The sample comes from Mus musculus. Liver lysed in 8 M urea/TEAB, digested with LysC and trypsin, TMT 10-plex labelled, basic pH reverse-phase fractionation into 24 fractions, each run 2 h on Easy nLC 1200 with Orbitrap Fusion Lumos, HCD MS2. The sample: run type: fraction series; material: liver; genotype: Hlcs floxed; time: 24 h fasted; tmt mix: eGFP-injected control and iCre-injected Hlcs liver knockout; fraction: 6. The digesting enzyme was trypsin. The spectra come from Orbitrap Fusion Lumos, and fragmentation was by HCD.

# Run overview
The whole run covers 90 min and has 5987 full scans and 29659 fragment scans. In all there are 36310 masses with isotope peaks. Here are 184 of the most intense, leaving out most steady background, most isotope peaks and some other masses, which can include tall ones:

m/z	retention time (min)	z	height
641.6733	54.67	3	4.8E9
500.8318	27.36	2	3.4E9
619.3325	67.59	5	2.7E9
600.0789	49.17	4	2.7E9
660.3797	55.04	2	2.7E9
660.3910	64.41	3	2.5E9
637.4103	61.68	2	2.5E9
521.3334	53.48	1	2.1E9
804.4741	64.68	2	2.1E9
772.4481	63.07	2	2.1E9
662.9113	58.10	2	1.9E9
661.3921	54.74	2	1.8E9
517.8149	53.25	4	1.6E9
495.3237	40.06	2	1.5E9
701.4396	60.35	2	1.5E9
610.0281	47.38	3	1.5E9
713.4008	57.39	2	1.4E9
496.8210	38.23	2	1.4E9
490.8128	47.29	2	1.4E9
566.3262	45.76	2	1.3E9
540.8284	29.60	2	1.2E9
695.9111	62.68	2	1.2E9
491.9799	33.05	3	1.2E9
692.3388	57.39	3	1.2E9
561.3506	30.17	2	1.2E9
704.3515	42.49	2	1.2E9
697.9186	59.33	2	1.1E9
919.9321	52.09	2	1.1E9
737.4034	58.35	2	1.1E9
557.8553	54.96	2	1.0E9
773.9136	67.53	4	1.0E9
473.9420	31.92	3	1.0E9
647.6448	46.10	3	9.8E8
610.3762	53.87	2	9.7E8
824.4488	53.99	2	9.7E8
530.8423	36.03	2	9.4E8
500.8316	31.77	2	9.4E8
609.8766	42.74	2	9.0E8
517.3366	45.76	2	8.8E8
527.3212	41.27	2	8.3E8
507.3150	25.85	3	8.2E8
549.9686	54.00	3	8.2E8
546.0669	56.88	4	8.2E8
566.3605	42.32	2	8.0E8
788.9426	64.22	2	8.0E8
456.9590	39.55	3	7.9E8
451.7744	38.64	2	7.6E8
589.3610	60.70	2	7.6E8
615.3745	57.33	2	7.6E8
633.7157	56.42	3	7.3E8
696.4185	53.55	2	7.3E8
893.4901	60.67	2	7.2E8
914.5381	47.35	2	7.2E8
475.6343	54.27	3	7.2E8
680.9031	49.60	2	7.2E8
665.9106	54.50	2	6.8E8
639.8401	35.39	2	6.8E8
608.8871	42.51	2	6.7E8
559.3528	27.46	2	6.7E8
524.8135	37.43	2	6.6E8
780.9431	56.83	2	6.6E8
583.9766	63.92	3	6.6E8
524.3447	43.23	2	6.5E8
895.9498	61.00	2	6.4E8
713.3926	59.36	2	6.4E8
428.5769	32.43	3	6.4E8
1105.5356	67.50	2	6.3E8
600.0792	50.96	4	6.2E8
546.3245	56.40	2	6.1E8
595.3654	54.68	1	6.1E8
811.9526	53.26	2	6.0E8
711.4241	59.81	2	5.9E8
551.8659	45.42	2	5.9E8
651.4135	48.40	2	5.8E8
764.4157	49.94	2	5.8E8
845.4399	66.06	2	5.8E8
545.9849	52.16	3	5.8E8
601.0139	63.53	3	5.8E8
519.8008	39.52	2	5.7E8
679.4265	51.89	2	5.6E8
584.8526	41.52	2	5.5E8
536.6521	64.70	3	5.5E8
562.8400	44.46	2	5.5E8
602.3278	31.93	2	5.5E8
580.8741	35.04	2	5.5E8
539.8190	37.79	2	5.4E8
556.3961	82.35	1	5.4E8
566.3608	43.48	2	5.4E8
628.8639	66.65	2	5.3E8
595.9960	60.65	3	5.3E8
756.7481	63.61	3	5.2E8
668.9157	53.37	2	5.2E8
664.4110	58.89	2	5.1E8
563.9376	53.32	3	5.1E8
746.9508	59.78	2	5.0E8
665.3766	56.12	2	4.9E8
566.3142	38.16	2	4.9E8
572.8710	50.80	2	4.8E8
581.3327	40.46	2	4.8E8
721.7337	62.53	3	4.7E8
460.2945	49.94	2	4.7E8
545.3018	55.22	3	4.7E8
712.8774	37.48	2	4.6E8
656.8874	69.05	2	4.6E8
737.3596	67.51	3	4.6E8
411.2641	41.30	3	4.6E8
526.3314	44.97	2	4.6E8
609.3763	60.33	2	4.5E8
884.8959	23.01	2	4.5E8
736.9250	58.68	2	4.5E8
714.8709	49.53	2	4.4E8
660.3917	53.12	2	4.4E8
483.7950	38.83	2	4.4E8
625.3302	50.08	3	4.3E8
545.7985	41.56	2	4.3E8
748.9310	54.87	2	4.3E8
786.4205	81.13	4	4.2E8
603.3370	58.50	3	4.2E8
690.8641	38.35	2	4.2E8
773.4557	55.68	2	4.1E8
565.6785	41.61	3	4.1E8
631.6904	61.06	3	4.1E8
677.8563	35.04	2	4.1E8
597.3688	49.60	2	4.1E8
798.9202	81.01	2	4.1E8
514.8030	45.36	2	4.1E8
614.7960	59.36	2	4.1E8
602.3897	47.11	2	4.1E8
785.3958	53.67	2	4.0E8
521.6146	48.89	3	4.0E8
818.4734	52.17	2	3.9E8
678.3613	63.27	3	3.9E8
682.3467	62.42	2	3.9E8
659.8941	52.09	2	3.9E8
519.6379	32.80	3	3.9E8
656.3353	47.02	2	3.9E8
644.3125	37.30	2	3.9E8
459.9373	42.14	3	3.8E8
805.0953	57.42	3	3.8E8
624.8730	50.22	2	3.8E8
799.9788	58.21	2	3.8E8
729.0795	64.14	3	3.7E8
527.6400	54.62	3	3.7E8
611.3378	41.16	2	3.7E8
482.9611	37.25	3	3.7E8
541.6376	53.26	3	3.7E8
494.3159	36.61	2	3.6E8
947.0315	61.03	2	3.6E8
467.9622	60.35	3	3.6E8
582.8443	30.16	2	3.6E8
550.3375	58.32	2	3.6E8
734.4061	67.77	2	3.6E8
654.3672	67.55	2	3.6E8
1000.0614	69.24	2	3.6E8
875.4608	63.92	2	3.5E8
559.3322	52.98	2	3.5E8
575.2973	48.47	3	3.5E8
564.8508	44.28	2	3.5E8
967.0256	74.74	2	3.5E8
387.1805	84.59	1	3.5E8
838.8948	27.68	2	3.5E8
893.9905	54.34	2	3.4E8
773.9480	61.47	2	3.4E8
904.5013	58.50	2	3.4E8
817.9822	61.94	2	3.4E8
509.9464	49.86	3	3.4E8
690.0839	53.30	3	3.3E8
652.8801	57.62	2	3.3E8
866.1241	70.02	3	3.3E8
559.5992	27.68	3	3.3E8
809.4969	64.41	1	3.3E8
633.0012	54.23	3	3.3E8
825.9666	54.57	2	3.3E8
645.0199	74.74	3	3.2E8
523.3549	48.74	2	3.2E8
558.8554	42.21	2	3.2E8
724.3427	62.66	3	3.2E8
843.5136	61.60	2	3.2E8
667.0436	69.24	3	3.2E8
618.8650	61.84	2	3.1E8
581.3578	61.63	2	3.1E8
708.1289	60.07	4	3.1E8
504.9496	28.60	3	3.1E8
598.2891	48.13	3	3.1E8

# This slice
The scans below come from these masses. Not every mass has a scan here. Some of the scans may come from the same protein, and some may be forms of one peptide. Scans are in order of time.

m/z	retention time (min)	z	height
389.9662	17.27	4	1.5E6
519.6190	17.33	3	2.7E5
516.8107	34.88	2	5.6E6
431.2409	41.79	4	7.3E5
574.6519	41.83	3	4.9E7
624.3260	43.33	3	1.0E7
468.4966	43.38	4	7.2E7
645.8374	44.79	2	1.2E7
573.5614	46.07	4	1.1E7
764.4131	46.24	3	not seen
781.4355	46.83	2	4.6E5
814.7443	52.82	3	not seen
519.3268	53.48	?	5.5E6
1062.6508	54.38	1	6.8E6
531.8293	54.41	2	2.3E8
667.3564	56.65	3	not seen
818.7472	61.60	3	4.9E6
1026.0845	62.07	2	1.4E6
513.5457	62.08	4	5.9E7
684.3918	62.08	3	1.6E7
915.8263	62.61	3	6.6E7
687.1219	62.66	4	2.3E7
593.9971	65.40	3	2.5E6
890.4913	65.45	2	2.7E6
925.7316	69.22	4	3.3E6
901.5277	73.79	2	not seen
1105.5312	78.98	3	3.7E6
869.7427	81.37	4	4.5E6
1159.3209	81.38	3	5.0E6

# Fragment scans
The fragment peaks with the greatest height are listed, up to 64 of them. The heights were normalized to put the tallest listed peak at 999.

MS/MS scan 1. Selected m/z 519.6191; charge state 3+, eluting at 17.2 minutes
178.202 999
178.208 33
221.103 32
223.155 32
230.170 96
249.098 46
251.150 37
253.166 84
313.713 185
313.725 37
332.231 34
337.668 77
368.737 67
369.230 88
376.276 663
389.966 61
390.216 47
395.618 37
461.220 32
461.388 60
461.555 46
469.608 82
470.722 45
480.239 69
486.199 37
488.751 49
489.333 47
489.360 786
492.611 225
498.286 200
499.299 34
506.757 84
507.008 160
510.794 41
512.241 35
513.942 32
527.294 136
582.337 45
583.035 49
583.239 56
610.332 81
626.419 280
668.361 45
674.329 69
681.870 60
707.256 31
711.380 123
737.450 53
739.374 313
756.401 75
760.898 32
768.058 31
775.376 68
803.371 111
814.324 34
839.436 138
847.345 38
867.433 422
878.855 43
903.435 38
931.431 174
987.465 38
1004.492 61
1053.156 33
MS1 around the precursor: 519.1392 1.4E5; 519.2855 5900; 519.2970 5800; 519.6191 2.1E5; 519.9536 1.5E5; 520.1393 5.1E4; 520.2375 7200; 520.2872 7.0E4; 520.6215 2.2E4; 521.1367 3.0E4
Interpreted peaks: y1 +K(tmt) = 376.276; y2 +L = 489.360; y3 +H = 626.419; y3^2 = 313.713; b4 = 527.294; b5 +M(ox) = 674.329; b5^2 = 337.668; b6 +E = 803.371; b7 +Q = 931.431; y4-NH3 = 737.450; y4-NH3^2 = 369.230; b2-NH3 = 253.166; b5-CH4SO = 610.332; b6-CH4SO = 739.374; b7-CH4SO = 867.433; b8-CH4SO = 1004.492; a4 = 499.299; a6 = 775.376; a7 = 903.435; precursor-CH4SO^3 = 498.286; precursor-NH3^3 = 513.942; tag ion = 230.170
Call: LREQM(ox)EQHLK(tmt), very strong

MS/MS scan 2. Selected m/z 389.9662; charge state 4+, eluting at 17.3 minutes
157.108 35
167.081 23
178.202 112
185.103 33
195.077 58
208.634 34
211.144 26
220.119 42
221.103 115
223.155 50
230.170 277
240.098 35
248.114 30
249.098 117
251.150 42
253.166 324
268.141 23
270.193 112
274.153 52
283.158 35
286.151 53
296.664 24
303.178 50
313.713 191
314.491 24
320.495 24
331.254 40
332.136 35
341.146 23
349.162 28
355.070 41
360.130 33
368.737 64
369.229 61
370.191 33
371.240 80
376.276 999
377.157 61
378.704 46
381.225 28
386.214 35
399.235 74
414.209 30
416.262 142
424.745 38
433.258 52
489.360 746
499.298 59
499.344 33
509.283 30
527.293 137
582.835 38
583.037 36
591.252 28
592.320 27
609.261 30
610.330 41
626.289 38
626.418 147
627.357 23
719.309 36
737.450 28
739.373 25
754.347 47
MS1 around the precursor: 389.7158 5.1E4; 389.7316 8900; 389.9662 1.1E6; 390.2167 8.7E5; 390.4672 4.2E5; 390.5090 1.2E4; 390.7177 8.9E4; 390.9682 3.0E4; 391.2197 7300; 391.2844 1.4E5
The same neutral mass as scan 1, in a different charge state and at about the same time. Shared peaks include scan 1's b4, y1, y2, y3 and y3^2.
Interpreted peaks: y1 +K(tmt) = 376.276; y2 +L = 489.360; y3 +H = 626.418; y3^2 = 313.713; b2 +LR = 270.193; b3 +E = 399.235; b4 +Q = 527.293; y4-NH3 = 737.450; y4-NH3^2 = 369.229; y5-H2O^2 = 433.258; b2-NH3 = 253.166; b3-H2O = 381.225; b4-H2O = 509.283; b5-CH4SO = 610.330; b6-CH4SO = 739.373; a3 = 371.240; a4 = 499.298; int HL-CO = 223.155; int HL = 251.150; int RE-H2O = 268.141; int RE = 286.151; int REQ = 414.209; tag ion = 230.170
Call: LREQM(ox)EQHLK(tmt), very strong

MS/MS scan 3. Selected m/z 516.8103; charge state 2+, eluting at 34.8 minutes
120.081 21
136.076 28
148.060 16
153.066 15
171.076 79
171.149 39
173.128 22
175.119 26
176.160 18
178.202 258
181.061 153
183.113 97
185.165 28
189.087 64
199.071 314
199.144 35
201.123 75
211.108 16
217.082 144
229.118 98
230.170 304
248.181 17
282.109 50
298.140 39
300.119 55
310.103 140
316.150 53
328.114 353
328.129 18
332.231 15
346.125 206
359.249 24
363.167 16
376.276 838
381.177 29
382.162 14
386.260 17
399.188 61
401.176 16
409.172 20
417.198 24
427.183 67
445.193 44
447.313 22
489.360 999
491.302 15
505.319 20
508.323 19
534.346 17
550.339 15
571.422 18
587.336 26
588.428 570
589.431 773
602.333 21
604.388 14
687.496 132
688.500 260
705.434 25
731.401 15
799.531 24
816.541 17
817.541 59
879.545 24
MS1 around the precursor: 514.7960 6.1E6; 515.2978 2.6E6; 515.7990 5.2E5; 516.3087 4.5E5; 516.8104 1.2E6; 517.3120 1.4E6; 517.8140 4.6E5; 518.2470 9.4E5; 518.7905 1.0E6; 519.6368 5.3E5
Interpreted peaks: y1 +K(tmt) = 376.276; y2 +L = 489.360; y3 +V = 588.428; y4 +V = 687.496; y5 +E = 816.541; b2 +ES = 217.082; b3 +E = 346.125; b4 +V = 445.193; y1-NH3 = 359.249; b2-H2O = 199.071; b3-H2O = 328.114; b4-H2O = 427.183; a2 = 189.087; a4 = 417.198; int VV-CO = 171.149; int VV = 199.144; int EV-CO = 201.123; int EV-H2O = 211.108; int EV = 229.118; int SEV-H2O = 298.140; int SEV = 316.150; tag ion = 230.170
Call: ESEVVLK(tmt), very strong

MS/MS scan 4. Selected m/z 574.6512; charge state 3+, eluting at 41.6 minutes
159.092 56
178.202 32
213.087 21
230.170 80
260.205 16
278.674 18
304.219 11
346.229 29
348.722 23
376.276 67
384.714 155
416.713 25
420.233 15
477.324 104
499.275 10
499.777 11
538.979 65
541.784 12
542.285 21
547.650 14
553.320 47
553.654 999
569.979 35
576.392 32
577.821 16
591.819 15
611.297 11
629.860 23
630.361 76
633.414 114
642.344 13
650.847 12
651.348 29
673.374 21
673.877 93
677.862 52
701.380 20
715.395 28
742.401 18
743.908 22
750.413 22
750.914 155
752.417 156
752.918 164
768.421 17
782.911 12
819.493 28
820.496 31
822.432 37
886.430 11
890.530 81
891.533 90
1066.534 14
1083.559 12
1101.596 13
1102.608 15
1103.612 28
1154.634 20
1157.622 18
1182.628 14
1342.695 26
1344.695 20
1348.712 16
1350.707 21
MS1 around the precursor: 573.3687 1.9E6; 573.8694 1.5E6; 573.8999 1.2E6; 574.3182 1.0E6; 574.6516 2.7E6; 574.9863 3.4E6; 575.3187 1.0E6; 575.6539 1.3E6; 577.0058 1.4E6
Interpreted peaks: y1 +K(tmt) = 376.276; y2 +T = 477.324; y3 +V = 576.392; y4 +G = 633.414; y5 +W = 819.493; y6 +A = 890.530; y8 +PD = 1102.608; y9^2 +R = 629.860; y10^2 +S = 673.374; b5^2 = 416.713; b5-CH4SO = 768.421; b6-NH3 = 886.430; precursor-CH4SO^3 = 553.320; immonium W = 159.092; tag ion = 230.170; y6 M+1 = 891.533
Call: (tmt)-M(ox)SRPDAWGVTK(tmt), very strong

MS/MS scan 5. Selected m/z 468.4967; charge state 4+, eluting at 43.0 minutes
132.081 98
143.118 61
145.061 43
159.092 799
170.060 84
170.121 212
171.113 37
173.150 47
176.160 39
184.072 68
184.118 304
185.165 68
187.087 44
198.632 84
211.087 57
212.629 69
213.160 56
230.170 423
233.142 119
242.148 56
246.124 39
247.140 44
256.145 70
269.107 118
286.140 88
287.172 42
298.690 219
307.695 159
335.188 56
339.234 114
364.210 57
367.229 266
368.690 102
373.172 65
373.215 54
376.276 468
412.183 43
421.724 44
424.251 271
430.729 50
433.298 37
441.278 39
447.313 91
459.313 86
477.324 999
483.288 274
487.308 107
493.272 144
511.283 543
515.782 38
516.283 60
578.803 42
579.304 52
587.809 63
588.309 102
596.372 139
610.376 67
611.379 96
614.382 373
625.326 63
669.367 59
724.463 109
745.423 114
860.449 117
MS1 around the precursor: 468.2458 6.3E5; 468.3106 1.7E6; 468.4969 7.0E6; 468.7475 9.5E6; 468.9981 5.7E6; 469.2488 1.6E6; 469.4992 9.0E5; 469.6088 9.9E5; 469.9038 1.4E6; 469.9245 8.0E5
Interpreted peaks: y1 +K(tmt) = 376.276; y2 +T = 477.324; y3 +H = 614.382; y3^2 = 307.695; y4 +M = 745.423; y4^2 = 373.215; y5 +D = 860.449; y5^2 = 430.729; y7^2 +GL = 515.782; y9^2 +GS = 587.809; b1 +(tmt)-H = 367.229; b1^2 = 184.118; b2 +G = 424.251; b2^2 = 212.629; b3 +S = 511.283; b3^2 = 256.145; y2-H2O = 459.313; y3-H2O = 596.372; y3-H2O^2 = 298.690; y4-H2O^2 = 364.210; y5-H2O^2 = 421.724; y9-H2O^2 = 578.803; b3-H2O = 493.272; b3-H2O^2 = 247.140; b5-H2O^2 = 368.690; a1 = 339.234; a3 = 483.288; int GL-CO = 143.118; int GS = 145.061; int GL = 171.113; int MH = 269.107; int GLD = 286.140; int SGLD = 373.172; immonium W = 159.092; tag ion = 230.170; y9-H2O^2 M+1 = 579.304
Call: (tmt)-HGSWGSGLDMHTK(tmt), very strong

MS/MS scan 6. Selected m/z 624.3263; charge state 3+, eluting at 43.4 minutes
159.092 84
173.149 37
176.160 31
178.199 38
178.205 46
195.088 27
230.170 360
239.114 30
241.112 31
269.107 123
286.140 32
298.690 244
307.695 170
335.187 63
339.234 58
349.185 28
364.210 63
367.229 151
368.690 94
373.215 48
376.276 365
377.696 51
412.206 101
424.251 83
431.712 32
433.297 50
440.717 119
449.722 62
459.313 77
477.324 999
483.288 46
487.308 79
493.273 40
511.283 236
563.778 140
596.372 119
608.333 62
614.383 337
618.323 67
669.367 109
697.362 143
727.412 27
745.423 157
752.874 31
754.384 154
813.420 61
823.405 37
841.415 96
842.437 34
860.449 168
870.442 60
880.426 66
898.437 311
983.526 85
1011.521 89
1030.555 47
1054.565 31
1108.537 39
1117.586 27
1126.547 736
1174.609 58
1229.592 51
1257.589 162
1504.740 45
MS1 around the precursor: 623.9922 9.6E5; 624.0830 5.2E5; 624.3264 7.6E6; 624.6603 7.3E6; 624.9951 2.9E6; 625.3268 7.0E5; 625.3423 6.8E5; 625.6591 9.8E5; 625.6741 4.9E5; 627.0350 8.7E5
The same neutral mass as scan 5, in a different charge state and at about the same time. Recurring here: that scan's b3, y1, y2, y3, y3^2, y4, y4^2 and y5.
Interpreted peaks: y1 +K(tmt) = 376.276; y2 +T = 477.324; y3 +H = 614.383; y3^2 = 307.695; y4 +M = 745.423; y4^2 = 373.215; y5 +D = 860.449; y7 +GL = 1030.555; y8 +S = 1117.586; y9 +G = 1174.609; y12 +GSW = 1504.740; y12^2 = 752.874; b1 +(tmt)-H = 367.229; b2 +G = 424.251; b3 +S = 511.283; b4 +W = 697.362; b4^2 = 349.185; b5 +G = 754.384; b5^2 = 377.696; b6 +S = 841.415; b7 +G = 898.437; b7^2 = 449.722; b8 +L = 1011.521; b9 +D = 1126.547; b9^2 = 563.778; b10 +M = 1257.589; y2-H2O = 459.313; y3-H2O = 596.372; y3-H2O^2 = 298.690; y4-H2O = 727.412; y4-H2O^2 = 364.210; y5-H2O = 842.437; b3-H2O = 493.273; b5-H2O^2 = 368.690; b6-H2O = 823.405; b6-H2O^2 = 412.206; b7-H2O = 880.426; b7-H2O^2 = 440.717; b9-H2O = 1108.537; a1 = 339.234; a3 = 483.288; a4 = 669.367; a6 = 813.420; a7 = 870.442; a8 = 983.526; a10 = 1229.592; precursor-H2O^3 = 618.323; int HT = 239.114; int MH-CO = 241.112; int MH = 269.107; int GLD = 286.140; immonium W = 159.092; tag ion = 230.170
Call: (tmt)-HGSWGSGLDMHTK(tmt), very strong

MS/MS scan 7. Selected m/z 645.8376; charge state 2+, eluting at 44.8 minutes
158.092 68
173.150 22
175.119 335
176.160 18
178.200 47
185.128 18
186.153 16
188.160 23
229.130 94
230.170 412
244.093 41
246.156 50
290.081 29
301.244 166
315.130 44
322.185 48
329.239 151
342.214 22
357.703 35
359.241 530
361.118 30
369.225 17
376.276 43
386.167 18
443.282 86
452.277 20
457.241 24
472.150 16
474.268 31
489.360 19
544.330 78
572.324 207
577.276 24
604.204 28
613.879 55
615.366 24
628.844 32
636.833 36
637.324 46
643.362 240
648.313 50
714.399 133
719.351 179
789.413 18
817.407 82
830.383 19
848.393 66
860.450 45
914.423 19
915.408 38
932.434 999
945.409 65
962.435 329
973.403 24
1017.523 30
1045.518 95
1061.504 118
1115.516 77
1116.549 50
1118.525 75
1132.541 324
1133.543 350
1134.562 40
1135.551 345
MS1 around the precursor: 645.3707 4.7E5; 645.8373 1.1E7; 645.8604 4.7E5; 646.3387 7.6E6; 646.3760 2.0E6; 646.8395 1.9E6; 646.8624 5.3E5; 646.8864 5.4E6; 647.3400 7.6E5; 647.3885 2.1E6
Interpreted peaks: y1 +R = 175.119; y2 +A = 246.156; y3 +I = 359.241; y4 +D = 474.268; y5 +C = 577.276; y6 +A = 648.313; y7 +A = 719.351; y8 +E = 848.393; y9 +N = 962.435; b1 +(tmt)-V = 329.239; b2 +N = 443.282; b3 +E = 572.324; b4 +A = 643.362; b5 +A = 714.399; b6 +C = 817.407; b7 +D = 932.434; b8 +I = 1045.518; b9 +A = 1116.549; y1-NH3 = 158.092; y2-NH3 = 229.130; y3-NH3 = 342.214; y4-NH3 = 457.241; y8-H2O = 830.383; y9-NH3 = 945.409; b7-H2O = 914.423; b7-NH3 = 915.408; a1 = 301.244; a3 = 544.330; a4 = 615.366; a6 = 789.413; a8 = 1017.523; precursor-H2O^2 = 636.833; precursor-NH3^2 = 637.324; int IA = 185.128; int NE = 244.093; int ACD = 290.081; int NEA = 315.130; int AACD = 361.118; int NEAA = 386.167; tag ion = 230.170
Call: (tmt)-VNEAACDIAR, very strong

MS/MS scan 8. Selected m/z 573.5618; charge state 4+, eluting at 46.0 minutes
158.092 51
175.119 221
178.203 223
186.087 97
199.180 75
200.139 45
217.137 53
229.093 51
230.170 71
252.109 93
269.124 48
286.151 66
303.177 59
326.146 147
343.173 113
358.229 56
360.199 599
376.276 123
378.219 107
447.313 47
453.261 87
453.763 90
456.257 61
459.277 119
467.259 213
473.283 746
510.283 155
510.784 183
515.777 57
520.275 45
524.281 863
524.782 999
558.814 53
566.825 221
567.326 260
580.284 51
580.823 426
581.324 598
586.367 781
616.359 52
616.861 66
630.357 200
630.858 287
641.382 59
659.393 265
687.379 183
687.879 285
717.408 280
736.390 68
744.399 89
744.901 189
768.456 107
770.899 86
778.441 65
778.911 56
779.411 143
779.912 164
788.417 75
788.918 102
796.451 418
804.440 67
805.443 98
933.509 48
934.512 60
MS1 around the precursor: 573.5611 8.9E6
Interpreted peaks: y1 +R = 175.119; y2 +Q = 303.177; y3 +G = 360.199; y4 +I = 473.283; y5 +L = 586.367; y6 +M = 717.408; y7 +S = 804.440; b2 +(tmt)-GA = 358.229; b3 +T = 459.277; b5 +LS = 659.393; b6 +H = 796.451; b7 +H = 933.509; b7^2 = 467.259; b8^2 +N = 524.281; b9^2 +I = 580.823; b10^2 +V = 630.357; b11^2 +N = 687.379; b12^2 +N = 744.399; y1-NH3 = 158.092; y2-NH3 = 286.151; y3-NH3 = 343.173; y4-NH3 = 456.257; b5-H2O = 641.382; b6-H2O = 778.441; b13-H2O^2 = 778.911; a6 = 768.456; int GQ = 186.087; int NN = 229.093; int HN = 252.109; tag ion = 230.170; b8^2 M+1 = 524.782; b9^2 M+1 = 581.324; b10^2 M+1 = 630.858; b11^2 M+1 = 687.879
Call: (tmt)-GATLSHHNIVNNSMLIGQR, very strong

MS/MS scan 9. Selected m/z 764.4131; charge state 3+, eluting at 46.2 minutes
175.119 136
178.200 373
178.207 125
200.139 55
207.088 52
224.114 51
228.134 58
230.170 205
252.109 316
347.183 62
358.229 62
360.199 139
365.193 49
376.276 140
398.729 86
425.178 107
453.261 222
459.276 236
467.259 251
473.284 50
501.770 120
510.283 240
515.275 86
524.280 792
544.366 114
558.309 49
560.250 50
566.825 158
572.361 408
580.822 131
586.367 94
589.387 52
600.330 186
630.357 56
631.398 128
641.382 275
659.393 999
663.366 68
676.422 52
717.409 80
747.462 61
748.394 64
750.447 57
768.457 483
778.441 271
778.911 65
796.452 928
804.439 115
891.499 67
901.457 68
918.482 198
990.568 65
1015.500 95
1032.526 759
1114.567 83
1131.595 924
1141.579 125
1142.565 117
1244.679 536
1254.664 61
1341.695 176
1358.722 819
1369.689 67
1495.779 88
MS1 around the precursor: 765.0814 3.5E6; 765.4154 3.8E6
Same neutral mass as scan 8, in a different charge state and at about the same time. The peaks in common include scan 8's b9^2, b10^2, y1, y3, y4, y5, y6 and y7.
Interpreted peaks: y1 +R = 175.119; y3 +GQ = 360.199; y4 +I = 473.284; y5 +L = 586.367; y6 +M = 717.409; y7 +S = 804.439; y8 +N = 918.482; y9 +N = 1032.526; y10 +V = 1131.595; y11 +I = 1244.679; y12 +N = 1358.722; y13 +H = 1495.779; y13^2 = 748.394; b2 +(tmt)-GA = 358.229; b3 +T = 459.276; b4 +L = 572.361; b5 +S = 659.393; b6 +H = 796.452; b6^2 = 398.729; b7^2 +H = 467.259; b8^2 +N = 524.280; b9^2 +I = 580.822; b10^2 +V = 630.357; y8-NH3 = 901.457; y9-NH3 = 1015.500; y10-NH3 = 1114.567; y12-NH3 = 1341.695; b5-H2O = 641.382; b6-H2O = 778.441; b8-H2O^2 = 515.275; b13-H2O^2 = 778.911; a4 = 544.366; a5 = 631.398; a6 = 768.457; int NI-CO = 200.139; int HN-CO = 224.114; int NI = 228.134; int HN = 252.109; int HNI = 365.193; tag ion = 230.170
Call: (tmt)-GATLSHHNIVNNSMLIGQR, very strong

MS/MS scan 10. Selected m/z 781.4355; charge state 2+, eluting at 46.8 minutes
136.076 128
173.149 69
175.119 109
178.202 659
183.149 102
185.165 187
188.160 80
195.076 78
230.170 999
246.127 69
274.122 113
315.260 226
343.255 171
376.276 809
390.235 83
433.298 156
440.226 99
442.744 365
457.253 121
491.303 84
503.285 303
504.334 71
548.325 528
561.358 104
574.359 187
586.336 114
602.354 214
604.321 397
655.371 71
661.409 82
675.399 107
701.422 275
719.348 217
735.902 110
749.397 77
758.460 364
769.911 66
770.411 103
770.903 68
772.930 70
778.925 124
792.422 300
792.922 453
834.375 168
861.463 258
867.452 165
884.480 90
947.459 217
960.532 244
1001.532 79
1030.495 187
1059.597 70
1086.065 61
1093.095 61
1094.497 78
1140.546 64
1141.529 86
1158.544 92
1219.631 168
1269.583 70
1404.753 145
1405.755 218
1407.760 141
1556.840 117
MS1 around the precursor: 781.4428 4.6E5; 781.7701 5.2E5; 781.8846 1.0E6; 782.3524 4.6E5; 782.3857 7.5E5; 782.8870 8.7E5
Interpreted peaks: y1 +K(tmt) = 376.276; y2 +G = 433.298; y3 +A = 504.334; y4 +G = 561.358; y5 +N = 675.399; y7 +GE = 861.463; y8 +V = 960.532; y9 +V = 1059.597; y10 +C(cam) = 1219.631; b1 +(tmt)-I = 343.255; b2 +C(cam) = 503.285; b3 +V = 602.354; b4 +V = 701.422; b7 +GEN = 1001.532; a1 = 315.260; a3 = 574.359; precursor-NH3^2 = 772.930; tag ion = 230.170
Call: (tmt)-IC(cam)VVGENGAGK(tmt), strong

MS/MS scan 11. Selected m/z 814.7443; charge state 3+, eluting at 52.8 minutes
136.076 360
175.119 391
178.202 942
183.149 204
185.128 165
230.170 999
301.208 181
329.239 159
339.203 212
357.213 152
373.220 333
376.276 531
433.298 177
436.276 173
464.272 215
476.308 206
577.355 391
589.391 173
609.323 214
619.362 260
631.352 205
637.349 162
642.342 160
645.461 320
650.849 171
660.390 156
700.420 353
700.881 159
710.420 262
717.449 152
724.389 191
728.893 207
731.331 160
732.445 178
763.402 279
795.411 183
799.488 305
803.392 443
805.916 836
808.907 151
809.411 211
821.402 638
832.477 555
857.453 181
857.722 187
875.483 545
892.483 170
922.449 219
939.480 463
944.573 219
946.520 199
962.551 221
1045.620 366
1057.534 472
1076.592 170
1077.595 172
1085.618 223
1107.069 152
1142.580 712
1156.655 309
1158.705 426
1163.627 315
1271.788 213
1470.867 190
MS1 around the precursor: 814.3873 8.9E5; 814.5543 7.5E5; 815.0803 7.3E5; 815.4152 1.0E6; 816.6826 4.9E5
Interpreted peaks: y1 +K(tmt) = 376.276; y2 +G = 433.298; y5 +P(ox)DC(cam) = 821.402; y6 +T = 922.449; b1 +(tmt)-A = 301.208; b2 +Y = 464.272; b3 +L = 577.355; b4 +M(ox) = 724.389; b6 +SQ = 939.480; y5-H2O = 803.392; b4-CH4SO = 660.390; b6-CH4SO = 875.483; b8-CH4SO = 1085.618; b9-CH4SO = 1156.655; a2 = 436.276; int QPL = 339.203; immonium Y = 136.076; tag ion = 230.170
Call: (tmt)-AYLM(ox)SQPLAYHTP(ox)DC(cam)GK(tmt), moderate

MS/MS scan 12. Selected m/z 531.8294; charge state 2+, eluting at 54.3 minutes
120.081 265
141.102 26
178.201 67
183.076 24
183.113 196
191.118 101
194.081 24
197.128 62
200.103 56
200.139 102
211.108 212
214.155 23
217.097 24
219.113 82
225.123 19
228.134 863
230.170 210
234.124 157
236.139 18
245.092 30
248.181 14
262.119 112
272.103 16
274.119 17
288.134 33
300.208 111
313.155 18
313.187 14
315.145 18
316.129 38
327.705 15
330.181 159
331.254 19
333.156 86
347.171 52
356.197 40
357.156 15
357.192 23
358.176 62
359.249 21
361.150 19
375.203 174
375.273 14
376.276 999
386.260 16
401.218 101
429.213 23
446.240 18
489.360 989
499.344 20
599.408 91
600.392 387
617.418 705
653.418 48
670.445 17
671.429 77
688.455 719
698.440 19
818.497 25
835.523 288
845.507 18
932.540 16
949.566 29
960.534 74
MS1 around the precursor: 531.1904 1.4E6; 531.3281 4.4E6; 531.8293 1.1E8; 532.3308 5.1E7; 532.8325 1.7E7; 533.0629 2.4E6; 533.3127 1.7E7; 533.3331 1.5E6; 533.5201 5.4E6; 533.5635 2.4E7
Interpreted peaks: y1 +K(tmt) = 376.276; y2 +L = 489.360; y3 +Q = 617.418; y4 +A = 688.455; y5 +F = 835.523; y6 +N = 949.566; b2 +LN = 228.134; b3 +F = 375.203; b4 +A = 446.240; y1-NH3 = 359.249; y3-H2O = 599.408; y3-NH3 = 600.392; y4-H2O = 670.445; y4-NH3 = 671.429; y5-NH3 = 818.497; y6-NH3 = 932.540; b2-NH3 = 211.108; b3-H2O = 357.192; b3-NH3 = 358.176; b4-NH3 = 429.213; a2 = 200.139; int FA-CO = 191.118; int AQ = 200.103; int FA = 219.113; int NF-CO = 234.124; int NF = 262.119; int AQL = 313.187; int NFA = 333.156; int FAQ = 347.171; immonium F = 120.081; tag ion = 230.170
Call: LNFAQLK(tmt), very strong

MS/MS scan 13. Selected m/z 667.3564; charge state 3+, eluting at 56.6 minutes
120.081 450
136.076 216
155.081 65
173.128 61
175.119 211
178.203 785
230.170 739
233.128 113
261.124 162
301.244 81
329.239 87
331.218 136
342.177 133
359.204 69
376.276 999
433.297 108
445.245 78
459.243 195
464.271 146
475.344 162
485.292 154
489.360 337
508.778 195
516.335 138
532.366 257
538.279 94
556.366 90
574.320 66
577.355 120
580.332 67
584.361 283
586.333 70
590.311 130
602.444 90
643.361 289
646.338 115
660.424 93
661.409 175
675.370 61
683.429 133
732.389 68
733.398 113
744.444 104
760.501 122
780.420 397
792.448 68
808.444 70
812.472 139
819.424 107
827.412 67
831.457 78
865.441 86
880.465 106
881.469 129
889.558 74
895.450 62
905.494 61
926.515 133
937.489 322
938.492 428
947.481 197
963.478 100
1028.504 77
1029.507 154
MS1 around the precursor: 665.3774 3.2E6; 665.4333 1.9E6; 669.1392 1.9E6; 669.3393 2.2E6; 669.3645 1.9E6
Interpreted peaks: y1 +R = 175.119; y3 +PS = 359.204; y5 +LN = 586.333; y6 +F = 733.398; y7 +F = 880.465; y8 +G = 937.489; b1 +(tmt)-T = 331.218; b3 +PG = 485.292; b4 +V = 584.361; b5 +V = 683.429; b6 +E = 812.472; b7 +N = 926.515; y3-NH3 = 342.177; a4 = 556.366; immonium F = 120.081; tag ion = 230.170
Call: (tmt)-TPGVVENHGFFLNPSR, very strong

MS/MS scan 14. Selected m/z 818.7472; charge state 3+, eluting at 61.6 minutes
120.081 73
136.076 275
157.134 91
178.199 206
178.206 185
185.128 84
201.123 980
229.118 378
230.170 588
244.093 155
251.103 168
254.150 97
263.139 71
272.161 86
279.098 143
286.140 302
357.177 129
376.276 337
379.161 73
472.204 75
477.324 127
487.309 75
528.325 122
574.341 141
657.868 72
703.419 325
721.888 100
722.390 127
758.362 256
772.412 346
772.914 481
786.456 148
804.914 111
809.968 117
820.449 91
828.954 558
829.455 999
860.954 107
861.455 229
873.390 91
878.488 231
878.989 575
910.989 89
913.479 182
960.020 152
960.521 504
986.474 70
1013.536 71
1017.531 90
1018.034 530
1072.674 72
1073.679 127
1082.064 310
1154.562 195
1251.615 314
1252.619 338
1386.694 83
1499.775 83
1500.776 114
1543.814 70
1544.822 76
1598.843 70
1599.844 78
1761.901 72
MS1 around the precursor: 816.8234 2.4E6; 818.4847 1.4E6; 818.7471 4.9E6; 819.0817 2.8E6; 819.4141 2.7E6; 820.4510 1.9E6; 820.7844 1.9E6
Interpreted peaks: y1 +K(tmt) = 376.276; y2 +T = 477.324; y4 +PE = 703.419; y12^2 = 860.954; b2 +DL = 229.118; b3 +G = 286.140; b4 +A = 357.177; b5 +D = 472.204; y5-CH4SO = 786.456; y11-CH4SO = 1543.814; y12-CH4SO^2 = 828.954; a2 = 201.123; int GAD = 244.093; immonium Y = 136.076; tag ion = 230.170; y12-CH4SO^2 M+1 = 829.455; y11-CH4SO M+1 = 1544.822
Call: DLGADYVLTEEELRM(ox)PETK(tmt), strong

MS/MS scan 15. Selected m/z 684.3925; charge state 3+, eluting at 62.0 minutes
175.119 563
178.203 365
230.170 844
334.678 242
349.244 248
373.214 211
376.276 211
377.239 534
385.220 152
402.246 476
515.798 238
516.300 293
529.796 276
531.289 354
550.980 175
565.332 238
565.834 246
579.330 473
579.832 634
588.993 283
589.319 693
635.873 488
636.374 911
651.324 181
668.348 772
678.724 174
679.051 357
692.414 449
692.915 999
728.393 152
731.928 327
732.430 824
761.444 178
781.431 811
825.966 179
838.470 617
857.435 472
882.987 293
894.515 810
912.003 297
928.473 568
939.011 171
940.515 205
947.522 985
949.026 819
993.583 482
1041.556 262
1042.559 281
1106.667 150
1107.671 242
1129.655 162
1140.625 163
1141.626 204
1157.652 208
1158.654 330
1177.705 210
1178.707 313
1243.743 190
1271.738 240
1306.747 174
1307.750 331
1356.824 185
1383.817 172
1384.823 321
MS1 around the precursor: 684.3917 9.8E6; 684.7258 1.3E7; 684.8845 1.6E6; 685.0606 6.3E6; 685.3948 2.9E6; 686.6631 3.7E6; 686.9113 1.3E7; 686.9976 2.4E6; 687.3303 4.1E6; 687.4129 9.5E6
Interpreted peaks: y1 +R = 175.119; y3 +NI = 402.246; y4 +E = 531.289; y5 +H = 668.348; y5^2 = 334.678; y6 +L = 781.431; y7 +I = 894.515; y8 +V = 993.583; y9 +L = 1106.667; y10 +A = 1177.705; y11 +E = 1306.747; y12^2 +R = 731.928; b1 +(tmt)-F = 377.239; b3 +PD = 589.319; b4^2 +R = 373.214; b7^2 +EAL = 529.796; b8 +V = 1157.652; b8^2 = 579.330; b9^2 +I = 635.873; b10 +L = 1383.817; b10^2 = 692.414; y3-NH3 = 385.220; y5-NH3 = 651.324; b4-NH3 = 728.393; b5-NH3 = 857.435; b6-NH3 = 928.473; b7-NH3 = 1041.556; b8-NH3 = 1140.625; a1 = 349.244; a8 = 1129.655; tag ion = 230.170; b8^2 M+1 = 579.832; b7-NH3 M+1 = 1042.559; b8-NH3 M+1 = 1141.626
Call: (tmt)-FPDREALVILHENIR, very strong

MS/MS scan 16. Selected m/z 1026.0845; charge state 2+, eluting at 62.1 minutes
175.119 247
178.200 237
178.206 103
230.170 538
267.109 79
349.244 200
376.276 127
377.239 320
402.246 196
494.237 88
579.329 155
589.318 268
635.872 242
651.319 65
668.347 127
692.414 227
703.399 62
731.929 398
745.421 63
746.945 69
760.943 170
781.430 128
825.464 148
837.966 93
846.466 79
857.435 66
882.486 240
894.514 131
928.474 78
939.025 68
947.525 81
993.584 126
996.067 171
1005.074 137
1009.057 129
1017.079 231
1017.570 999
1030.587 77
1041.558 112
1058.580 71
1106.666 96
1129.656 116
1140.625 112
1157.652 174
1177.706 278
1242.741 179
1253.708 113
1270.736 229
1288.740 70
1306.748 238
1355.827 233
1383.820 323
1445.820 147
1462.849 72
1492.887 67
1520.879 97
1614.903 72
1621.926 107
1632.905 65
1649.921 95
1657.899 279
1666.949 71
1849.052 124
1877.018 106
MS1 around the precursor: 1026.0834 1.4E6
Same neutral mass as scan 15, in a different charge state and at about the same time. The peaks in common include that scan's y5, y6, y7, y8, y9, y10, y11 and y12^2.
Interpreted peaks: y1 +R = 175.119; y3 +NI = 402.246; y5 +HE = 668.347; y6 +L = 781.430; y7 +I = 894.514; y8 +V = 993.584; y9 +L = 1106.666; y10 +A = 1177.706; y11 +E = 1306.748; y12 +R = 1462.849; y12^2 = 731.929; y14^2 +PD = 837.966; b1 +(tmt)-F = 377.239; b3 +PD = 589.318; b4 +R = 745.421; b7 +EAL = 1058.580; b8 +V = 1157.652; b8^2 = 579.329; b9 +I = 1270.736; b9^2 = 635.872; b10 +L = 1383.820; b10^2 = 692.414; b11 +H = 1520.879; b11^2 = 760.943; b12 +E = 1649.921; b12^2 = 825.464; b13^2 +N = 882.486; b14^2 +I = 939.025; y5-NH3 = 651.319; y11-H2O = 1288.740; y12-NH3 = 1445.820; y14-NH3 = 1657.899; b5-NH3 = 857.435; b6-NH3 = 928.474; b7-NH3 = 1041.558; b8-NH3 = 1140.625; b9-NH3 = 1253.708; b12-NH3 = 1632.905; a1 = 349.244; a7 = 1030.587; a8 = 1129.656; a9 = 1242.741; a10 = 1355.827; a11 = 1492.887; a12 = 1621.926; precursor-H2O^2 = 1017.079; precursor-NH3^2 = 1017.570; int HE = 267.109; int LHEN = 494.237; tag ion = 230.170
Call: (tmt)-FPDREALVILHENIR, very strong

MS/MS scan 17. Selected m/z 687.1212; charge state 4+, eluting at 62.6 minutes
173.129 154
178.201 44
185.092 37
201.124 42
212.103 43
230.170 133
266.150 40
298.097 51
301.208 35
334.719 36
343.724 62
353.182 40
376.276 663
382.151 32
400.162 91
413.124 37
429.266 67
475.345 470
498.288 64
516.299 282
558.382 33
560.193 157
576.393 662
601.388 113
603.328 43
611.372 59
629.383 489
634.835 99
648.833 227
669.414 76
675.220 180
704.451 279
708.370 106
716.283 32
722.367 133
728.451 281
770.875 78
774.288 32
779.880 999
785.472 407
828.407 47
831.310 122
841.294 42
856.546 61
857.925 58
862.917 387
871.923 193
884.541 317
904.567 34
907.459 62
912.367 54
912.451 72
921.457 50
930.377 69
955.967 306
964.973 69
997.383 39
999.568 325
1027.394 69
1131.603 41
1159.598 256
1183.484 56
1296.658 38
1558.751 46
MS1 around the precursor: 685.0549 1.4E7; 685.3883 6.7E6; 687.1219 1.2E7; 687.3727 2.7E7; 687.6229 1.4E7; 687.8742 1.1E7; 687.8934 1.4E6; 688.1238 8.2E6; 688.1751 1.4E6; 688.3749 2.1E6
Interpreted peaks: y1 +K(tmt) = 376.276; y2 +V = 475.345; y3 +T = 576.393; y4 +Q = 704.451; y6 +SL = 904.567; b1 +(tmt)-A = 301.208; b3 +GA = 429.266; b4 +S = 516.299; b5 +I = 629.383; b6 +V = 728.451; b7 +G = 785.472; b8 +V = 884.541; b9 +N(deam) = 999.568; b10 +C(cam) = 1159.598; b11 +H = 1296.658; b11^2 = 648.833; b12^2 +F = 722.367; b13 +D = 1558.751; b13^2 = 779.880; b14^2 +P = 828.407; b15^2 +S = 871.923; b16^2 +V = 921.457; b17^2 +S = 964.973; y3-H2O = 558.382; y4-H2O^2 = 343.724; b4-H2O = 498.288; b5-H2O = 611.372; b13-H2O^2 = 770.875; b15-H2O^2 = 862.917; b16-H2O^2 = 912.451; b17-H2O^2 = 955.967; a5 = 601.388; a8 = 856.546; a10 = 1131.603; int SI-CO = 173.129; int PS = 185.092; int SI = 201.124; int C(cam)H = 298.097; int HFD = 400.162; int N(deam)C(cam)H = 413.124; int N(deam)C(cam)HF = 560.193; tag ion = 230.170
Call: (tmt)-AGASIVGVN(deam)C(cam)HFDPSVSLQTVK(tmt), very strong

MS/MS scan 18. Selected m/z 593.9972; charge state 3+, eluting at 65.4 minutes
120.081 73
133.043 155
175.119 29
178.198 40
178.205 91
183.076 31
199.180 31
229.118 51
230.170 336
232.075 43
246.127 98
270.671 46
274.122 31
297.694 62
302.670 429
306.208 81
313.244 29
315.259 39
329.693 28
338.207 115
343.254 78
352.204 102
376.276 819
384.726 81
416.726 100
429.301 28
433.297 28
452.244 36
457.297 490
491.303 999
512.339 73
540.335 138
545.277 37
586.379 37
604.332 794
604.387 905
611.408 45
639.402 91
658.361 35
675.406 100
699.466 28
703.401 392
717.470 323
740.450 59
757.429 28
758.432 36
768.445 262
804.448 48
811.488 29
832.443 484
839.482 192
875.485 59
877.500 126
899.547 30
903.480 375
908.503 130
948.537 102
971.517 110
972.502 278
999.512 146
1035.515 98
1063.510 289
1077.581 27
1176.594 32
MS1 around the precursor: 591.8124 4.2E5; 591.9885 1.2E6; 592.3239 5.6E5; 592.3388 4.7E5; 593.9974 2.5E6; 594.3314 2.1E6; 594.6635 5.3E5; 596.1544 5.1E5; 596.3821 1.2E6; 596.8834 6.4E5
Interpreted peaks: y1 +K(tmt) = 376.276; y2 +D = 491.303; y3 +L = 604.387; y4 +L = 717.470; y5 +C(cam) = 877.500; y6 +A = 948.537; y7 +E = 1077.581; b1 +(tmt)-L = 343.254; b2 +N = 457.297; b3 +M(ox) = 604.332; b4 +V = 703.401; b5 +E = 832.443; b6 +A = 903.480; b7 +C(cam) = 1063.510; b8 +L = 1176.594; y3-H2O = 586.379; y4-H2O = 699.466; b3-CH4SO = 540.335; b4-CH4SO = 639.402; b5-CH4SO = 768.445; b6-CH4SO = 839.482; b7-CH4SO = 999.512; a1 = 315.259; a2 = 429.301; a4 = 675.406; a5 = 804.448; a6 = 875.485; a7 = 1035.515; int VE = 229.118; int AC(cam) = 232.075; int C(cam)L-CO = 246.127; int C(cam)L = 274.122; immonium C(cam) = 133.043; tag ion = 230.170
Call: (tmt)-LNM(ox)VEAC(cam)LLDK(tmt), very strong

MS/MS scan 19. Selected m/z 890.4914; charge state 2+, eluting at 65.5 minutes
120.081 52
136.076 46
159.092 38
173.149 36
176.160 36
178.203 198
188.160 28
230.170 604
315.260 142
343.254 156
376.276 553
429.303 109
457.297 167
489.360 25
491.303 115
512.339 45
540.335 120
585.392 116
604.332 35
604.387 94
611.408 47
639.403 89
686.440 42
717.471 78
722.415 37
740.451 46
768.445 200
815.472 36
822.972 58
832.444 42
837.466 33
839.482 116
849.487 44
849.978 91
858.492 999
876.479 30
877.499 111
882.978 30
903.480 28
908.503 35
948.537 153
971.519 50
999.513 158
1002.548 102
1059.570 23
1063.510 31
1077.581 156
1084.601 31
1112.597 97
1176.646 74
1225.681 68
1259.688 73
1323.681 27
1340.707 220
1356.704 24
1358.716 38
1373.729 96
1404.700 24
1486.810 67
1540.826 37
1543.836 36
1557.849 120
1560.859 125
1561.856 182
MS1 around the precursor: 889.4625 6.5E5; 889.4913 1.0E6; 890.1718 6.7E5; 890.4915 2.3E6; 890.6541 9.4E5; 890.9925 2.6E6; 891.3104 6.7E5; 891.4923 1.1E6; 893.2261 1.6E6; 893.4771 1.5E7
Same neutral mass as scan 18, at another charge and at about the same time. Recurring here: that scan's b7, y1, y2, y3, y4, y5, y6 and y7.
Interpreted peaks: y1 +K(tmt) = 376.276; y2 +D = 491.303; y3 +L = 604.387; y4 +L = 717.471; y5 +C(cam) = 877.499; y6 +A = 948.537; y7 +E = 1077.581; y8 +V = 1176.646; y9 +M(ox) = 1323.681; b1 +(tmt)-L = 343.254; b2 +N = 457.297; b3 +M(ox) = 604.332; b5 +VE = 832.444; b6 +A = 903.480; b7 +C(cam) = 1063.510; b10 +LLD = 1404.700; y7-H2O = 1059.570; y9-CH4SO = 1259.688; y10-CH4SO = 1373.729; b3-CH4SO = 540.335; b4-CH4SO = 639.403; b5-CH4SO = 768.445; b6-CH4SO = 839.482; b7-CH4SO = 999.513; b8-CH4SO = 1112.597; b9-CH4SO = 1225.681; b10-CH4SO = 1340.707; a1 = 315.260; a2 = 429.303; precursor-CH4SO^2 = 858.492; tag ion = 230.170
Call: (tmt)-LNM(ox)VEAC(cam)LLDK(tmt), very strong

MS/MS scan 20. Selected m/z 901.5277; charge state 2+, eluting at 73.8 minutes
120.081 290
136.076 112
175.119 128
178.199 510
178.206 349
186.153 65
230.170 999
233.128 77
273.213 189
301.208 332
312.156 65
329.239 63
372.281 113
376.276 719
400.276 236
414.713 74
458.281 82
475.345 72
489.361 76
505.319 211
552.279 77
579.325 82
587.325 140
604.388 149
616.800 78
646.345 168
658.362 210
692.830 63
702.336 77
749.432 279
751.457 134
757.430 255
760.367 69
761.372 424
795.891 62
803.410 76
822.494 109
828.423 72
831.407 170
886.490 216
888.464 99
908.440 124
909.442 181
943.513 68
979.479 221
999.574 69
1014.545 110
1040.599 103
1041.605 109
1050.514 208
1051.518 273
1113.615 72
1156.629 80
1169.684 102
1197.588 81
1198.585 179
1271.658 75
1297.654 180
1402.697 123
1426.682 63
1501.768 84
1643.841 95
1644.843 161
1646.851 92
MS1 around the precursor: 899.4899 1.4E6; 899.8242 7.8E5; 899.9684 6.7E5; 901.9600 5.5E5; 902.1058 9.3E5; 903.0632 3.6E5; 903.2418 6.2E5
Interpreted peaks: y1 +K(tmt) = 376.276; y2 +L = 489.361; b1 +(tmt)-V = 329.239; b2 +E = 458.281; b3 +E = 587.325; b4 +A = 658.362; b5 +V = 757.430; b6 +W = 943.513; b7 +A = 1014.545; b8 +V = 1113.615; tag ion = 230.170
Call: (tmt)-VEEAVWAVEALK(tmt), very strong

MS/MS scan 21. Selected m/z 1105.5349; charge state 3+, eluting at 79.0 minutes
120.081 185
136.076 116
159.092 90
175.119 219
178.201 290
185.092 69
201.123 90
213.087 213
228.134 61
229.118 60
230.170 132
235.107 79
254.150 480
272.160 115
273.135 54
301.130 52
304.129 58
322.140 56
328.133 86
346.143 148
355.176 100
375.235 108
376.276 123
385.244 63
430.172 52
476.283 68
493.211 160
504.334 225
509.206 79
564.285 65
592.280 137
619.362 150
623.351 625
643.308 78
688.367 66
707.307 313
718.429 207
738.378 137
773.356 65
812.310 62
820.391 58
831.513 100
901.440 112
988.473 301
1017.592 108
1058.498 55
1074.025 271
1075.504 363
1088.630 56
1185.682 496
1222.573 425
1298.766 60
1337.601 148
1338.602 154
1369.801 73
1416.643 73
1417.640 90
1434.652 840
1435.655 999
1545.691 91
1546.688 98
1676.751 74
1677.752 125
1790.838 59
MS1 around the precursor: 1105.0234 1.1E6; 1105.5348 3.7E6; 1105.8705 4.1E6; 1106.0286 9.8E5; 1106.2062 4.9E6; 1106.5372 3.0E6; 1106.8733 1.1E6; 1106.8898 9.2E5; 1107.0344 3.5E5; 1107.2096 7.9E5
Interpreted peaks: y1 +R = 175.119; y3 +SI = 375.235; y4 +T = 476.283; y5 +F = 623.351; y6 +D = 738.378; y7 +Y = 901.440; y8 +S = 988.473; y9 +S = 1075.504; y10 +F = 1222.573; y11 +D = 1337.601; y12 +P = 1434.652; y14 +NQ = 1676.751; b3 +GTL = 272.160; b4 +L = 385.244; y12-H2O = 1416.643; y13-NH3 = 1545.691; b3-H2O = 254.150; b7-H2O = 688.367; int PD-CO = 185.092; int SI = 201.123; int PD = 213.087; int LN = 228.134; int DI = 229.118; int FS = 235.107; int YGT-H2O = 304.129; int YGT = 322.140; int PTM(ox)-H2O = 328.133; int PTM(ox) = 346.143; int PTM(ox)F = 493.211; int M(ox)FVD = 509.206; int PTM(ox)FV = 592.280; int PTM(ox)FVD = 707.307; immonium F = 120.081; immonium Y = 136.076; y11 M+1 = 1338.602; y12-H2O M+1 = 1417.640; y12 M+1 = 1435.655; y13-NH3 M+1 = 1546.688; y14 M+1 = 1677.752
Call: GTLLYGTPTM(ox)FVDILNQPDFSSYDFTSIR, strong

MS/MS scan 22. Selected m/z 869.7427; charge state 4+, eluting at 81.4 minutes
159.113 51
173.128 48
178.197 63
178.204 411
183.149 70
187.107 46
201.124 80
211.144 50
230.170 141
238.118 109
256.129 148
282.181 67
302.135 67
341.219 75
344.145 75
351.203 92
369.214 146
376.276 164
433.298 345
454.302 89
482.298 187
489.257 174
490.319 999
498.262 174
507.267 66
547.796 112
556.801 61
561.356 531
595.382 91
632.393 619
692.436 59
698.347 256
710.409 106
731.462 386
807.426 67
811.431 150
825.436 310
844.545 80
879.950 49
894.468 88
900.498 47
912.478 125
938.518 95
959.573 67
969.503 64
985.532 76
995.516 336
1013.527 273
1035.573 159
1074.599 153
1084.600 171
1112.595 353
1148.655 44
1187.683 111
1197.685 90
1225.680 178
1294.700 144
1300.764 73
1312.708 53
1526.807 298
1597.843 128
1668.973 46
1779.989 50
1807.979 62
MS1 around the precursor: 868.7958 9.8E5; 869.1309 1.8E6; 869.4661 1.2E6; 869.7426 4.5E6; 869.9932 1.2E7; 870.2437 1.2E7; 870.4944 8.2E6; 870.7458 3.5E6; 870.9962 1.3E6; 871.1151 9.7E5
Interpreted peaks: y1 +K(tmt) = 376.276; y2 +G = 433.298; y3 +G = 490.319; y4 +A = 561.356; y5 +A = 632.393; y6 +V = 731.462; y7 +I = 844.545; y8 +D = 959.573; y9 +D = 1074.599; y10 +L = 1187.683; y11 +L = 1300.764; y15 = 1668.973; b6 = 698.347; b7 +L = 811.431; b8 +T = 912.478; b9 +T = 1013.527; b9^2 = 507.267; b10 +V = 1112.595; b10^2 = 556.801; b11 +I = 1225.680; b12 +S = 1312.708; b14 +VD = 1526.807; b15 +A = 1597.843; b17 +PL = 1807.979; b8-H2O = 894.468; b9-H2O = 995.516; b9-H2O^2 = 498.262; b10-H2O^2 = 547.796; b12-H2O = 1294.700; a9 = 985.532; a10 = 1084.600; a11 = 1197.685; a17 = 1779.989; int SV-CO = 159.113; int TV-CO = 173.128; int LP-CO = 183.149; int SV = 187.107; int TV = 201.124; int LP = 211.144; int PGT-H2O = 238.118; int PGT = 256.129; int APL = 282.181; int SVD = 302.135; int LDD = 344.145; int LPGT = 369.214; int PGTLL = 482.298; int PGTLLL = 595.382; tag ion = 230.170
Call: SERLPDLTTVISVDAPLPGTLLLDDIVAAGGK(tmt), very strong

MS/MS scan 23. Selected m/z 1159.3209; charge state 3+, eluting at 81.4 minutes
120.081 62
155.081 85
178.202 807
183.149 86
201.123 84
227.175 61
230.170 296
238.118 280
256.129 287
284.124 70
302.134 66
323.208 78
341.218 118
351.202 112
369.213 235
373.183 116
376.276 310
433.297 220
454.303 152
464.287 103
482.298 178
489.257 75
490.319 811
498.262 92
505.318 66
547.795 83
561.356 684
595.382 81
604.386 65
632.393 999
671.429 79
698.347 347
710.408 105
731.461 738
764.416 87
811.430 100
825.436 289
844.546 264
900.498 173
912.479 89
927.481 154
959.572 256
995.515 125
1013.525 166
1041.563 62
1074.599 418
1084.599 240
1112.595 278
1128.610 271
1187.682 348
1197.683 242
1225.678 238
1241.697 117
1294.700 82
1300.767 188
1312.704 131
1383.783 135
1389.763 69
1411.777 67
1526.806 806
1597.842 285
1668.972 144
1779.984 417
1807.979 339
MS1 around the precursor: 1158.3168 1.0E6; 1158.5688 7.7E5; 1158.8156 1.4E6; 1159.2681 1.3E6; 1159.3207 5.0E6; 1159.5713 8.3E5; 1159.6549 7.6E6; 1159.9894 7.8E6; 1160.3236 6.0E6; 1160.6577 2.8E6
The same neutral mass as scan 22, in a different charge state and at about the same time. The peaks in common include that scan's y5, y6, y7, y8, y9, y10, y11 and y15.
Interpreted peaks: y1 +K(tmt) = 376.276; y2 +G = 433.297; y3 +G = 490.319; y4 +A = 561.356; y5 +A = 632.393; y6 +V = 731.461; y7 +I = 844.546; y8 +D = 959.572; y9 +D = 1074.599; y10 +L = 1187.682; y11 +L = 1300.767; y15 = 1668.972; b3 +SER = 373.183; b6 +LPD = 698.347; b7 +L = 811.430; b8 +T = 912.479; b9 +T = 1013.525; b10 +V = 1112.595; b11 +I = 1225.678; b12 +S = 1312.704; b13 +V = 1411.777; b14 +D = 1526.806; b15 +A = 1597.842; b17 +PL = 1807.979; b9-H2O = 995.515; b9-H2O^2 = 498.262; b10-H2O^2 = 547.795; b12-H2O = 1294.700; a10 = 1084.599; a11 = 1197.683; a13 = 1383.783; a17 = 1779.984; int PG = 155.081; int TV = 201.123; int LL = 227.175; int PGT-H2O = 238.118; int PGT = 256.129; int DAP = 284.124; int SVD = 302.134; int LPGT = 369.213; int PGTLL = 482.298; int PGTLLL = 595.382; tag ion = 230.170
Call: SERLPDLTTVISVDAPLPGTLLLDDIVAAGGK(tmt), very strong

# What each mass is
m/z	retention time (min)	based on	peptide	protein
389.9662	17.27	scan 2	LREQM(ox)EQHLK(tmt)	Acsf2
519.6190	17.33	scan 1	LREQM(ox)EQHLK(tmt)	Acsf2
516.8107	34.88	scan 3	ESEVVLK(tmt)	Abcf3
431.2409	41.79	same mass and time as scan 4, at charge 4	(tmt)-M(ox)SRPDAWGVTK(tmt)	Bhmt
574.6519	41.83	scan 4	(tmt)-M(ox)SRPDAWGVTK(tmt)	Bhmt
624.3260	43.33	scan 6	(tmt)-HGSWGSGLDMHTK(tmt)	Bhmt
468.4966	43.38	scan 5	(tmt)-HGSWGSGLDMHTK(tmt)	Bhmt
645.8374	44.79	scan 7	(tmt)-VNEAACDIAR	Bhmt
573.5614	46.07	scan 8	(tmt)-GATLSHHNIVNNSMLIGQR	Acsf2
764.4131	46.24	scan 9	(tmt)-GATLSHHNIVNNSMLIGQR	Acsf2
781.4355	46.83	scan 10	(tmt)-IC(cam)VVGENGAGK(tmt)	Abcf3
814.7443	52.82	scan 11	(tmt)-AYLM(ox)SQPLAYHTP(ox)DC(cam)GK(tmt) (uncertain)	Bhmt, if the peptide is right
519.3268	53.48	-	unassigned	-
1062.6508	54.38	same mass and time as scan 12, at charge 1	LNFAQLK(tmt)	Acsf2
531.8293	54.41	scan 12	LNFAQLK(tmt)	Acsf2
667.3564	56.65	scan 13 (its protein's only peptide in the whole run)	(tmt)-TPGVVENHGFFLNPSR	Ube4a (rests on one peptide)
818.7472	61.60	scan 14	DLGADYVLTEEELRM(ox)PETK(tmt)	Mecr
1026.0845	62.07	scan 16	(tmt)-FPDREALVILHENIR	Acsf2
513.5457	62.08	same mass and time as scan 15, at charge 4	(tmt)-FPDREALVILHENIR	Acsf2
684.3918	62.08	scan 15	(tmt)-FPDREALVILHENIR	Acsf2
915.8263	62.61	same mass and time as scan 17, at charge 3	(tmt)-AGASIVGVN(deam)C(cam)HFDPSVSLQTVK(tmt)	Bhmt
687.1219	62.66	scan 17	(tmt)-AGASIVGVN(deam)C(cam)HFDPSVSLQTVK(tmt)	Bhmt
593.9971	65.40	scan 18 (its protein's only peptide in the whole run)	(tmt)-LNM(ox)VEAC(cam)LLDK(tmt)	Ifi30 (rests on one peptide)
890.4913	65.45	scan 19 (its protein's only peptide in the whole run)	(tmt)-LNM(ox)VEAC(cam)LLDK(tmt)	Ifi30 (rests on one peptide)
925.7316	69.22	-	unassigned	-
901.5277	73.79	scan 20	(tmt)-VEEAVWAVEALK(tmt)	Bhmt
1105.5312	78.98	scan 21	GTLLYGTPTM(ox)FVDILNQPDFSSYDFTSIR	Acsf2
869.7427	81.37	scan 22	SERLPDLTTVISVDAPLPGTLLLDDIVAAGGK(tmt)	Acsf2
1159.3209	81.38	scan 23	SERLPDLTTVISVDAPLPGTLLLDDIVAAGGK(tmt)	Acsf2

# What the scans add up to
- Scans 1, 2, 8, 9, 12, 15, 16, 21, 22 and 23: 6 peptides of Medium-chain acyl-CoA ligase ACSF2, mitochondrial (Acsf2, Q8VCW8). These scans cover residues 85-106, 207-238, 272-290, 350-378 and 605-614 of its 615 residues.
- Scans 3 and 10: 2 peptides of ATP-binding cassette sub-family F member 3 (Abcf3, Q8K268). These scans cover residues 473-479 and 521-531 of its 709 residues.
- Scans 4, 5, 6, 7, 17 and 20: 5 peptides of Betaine--homocysteine S-methyltransferase 1 (Bhmt, O35490). These scans cover residues 99-108, 164-175, 208-229, 328-340 and 367-377 of its 407 residues. Scan 11 may belong here too.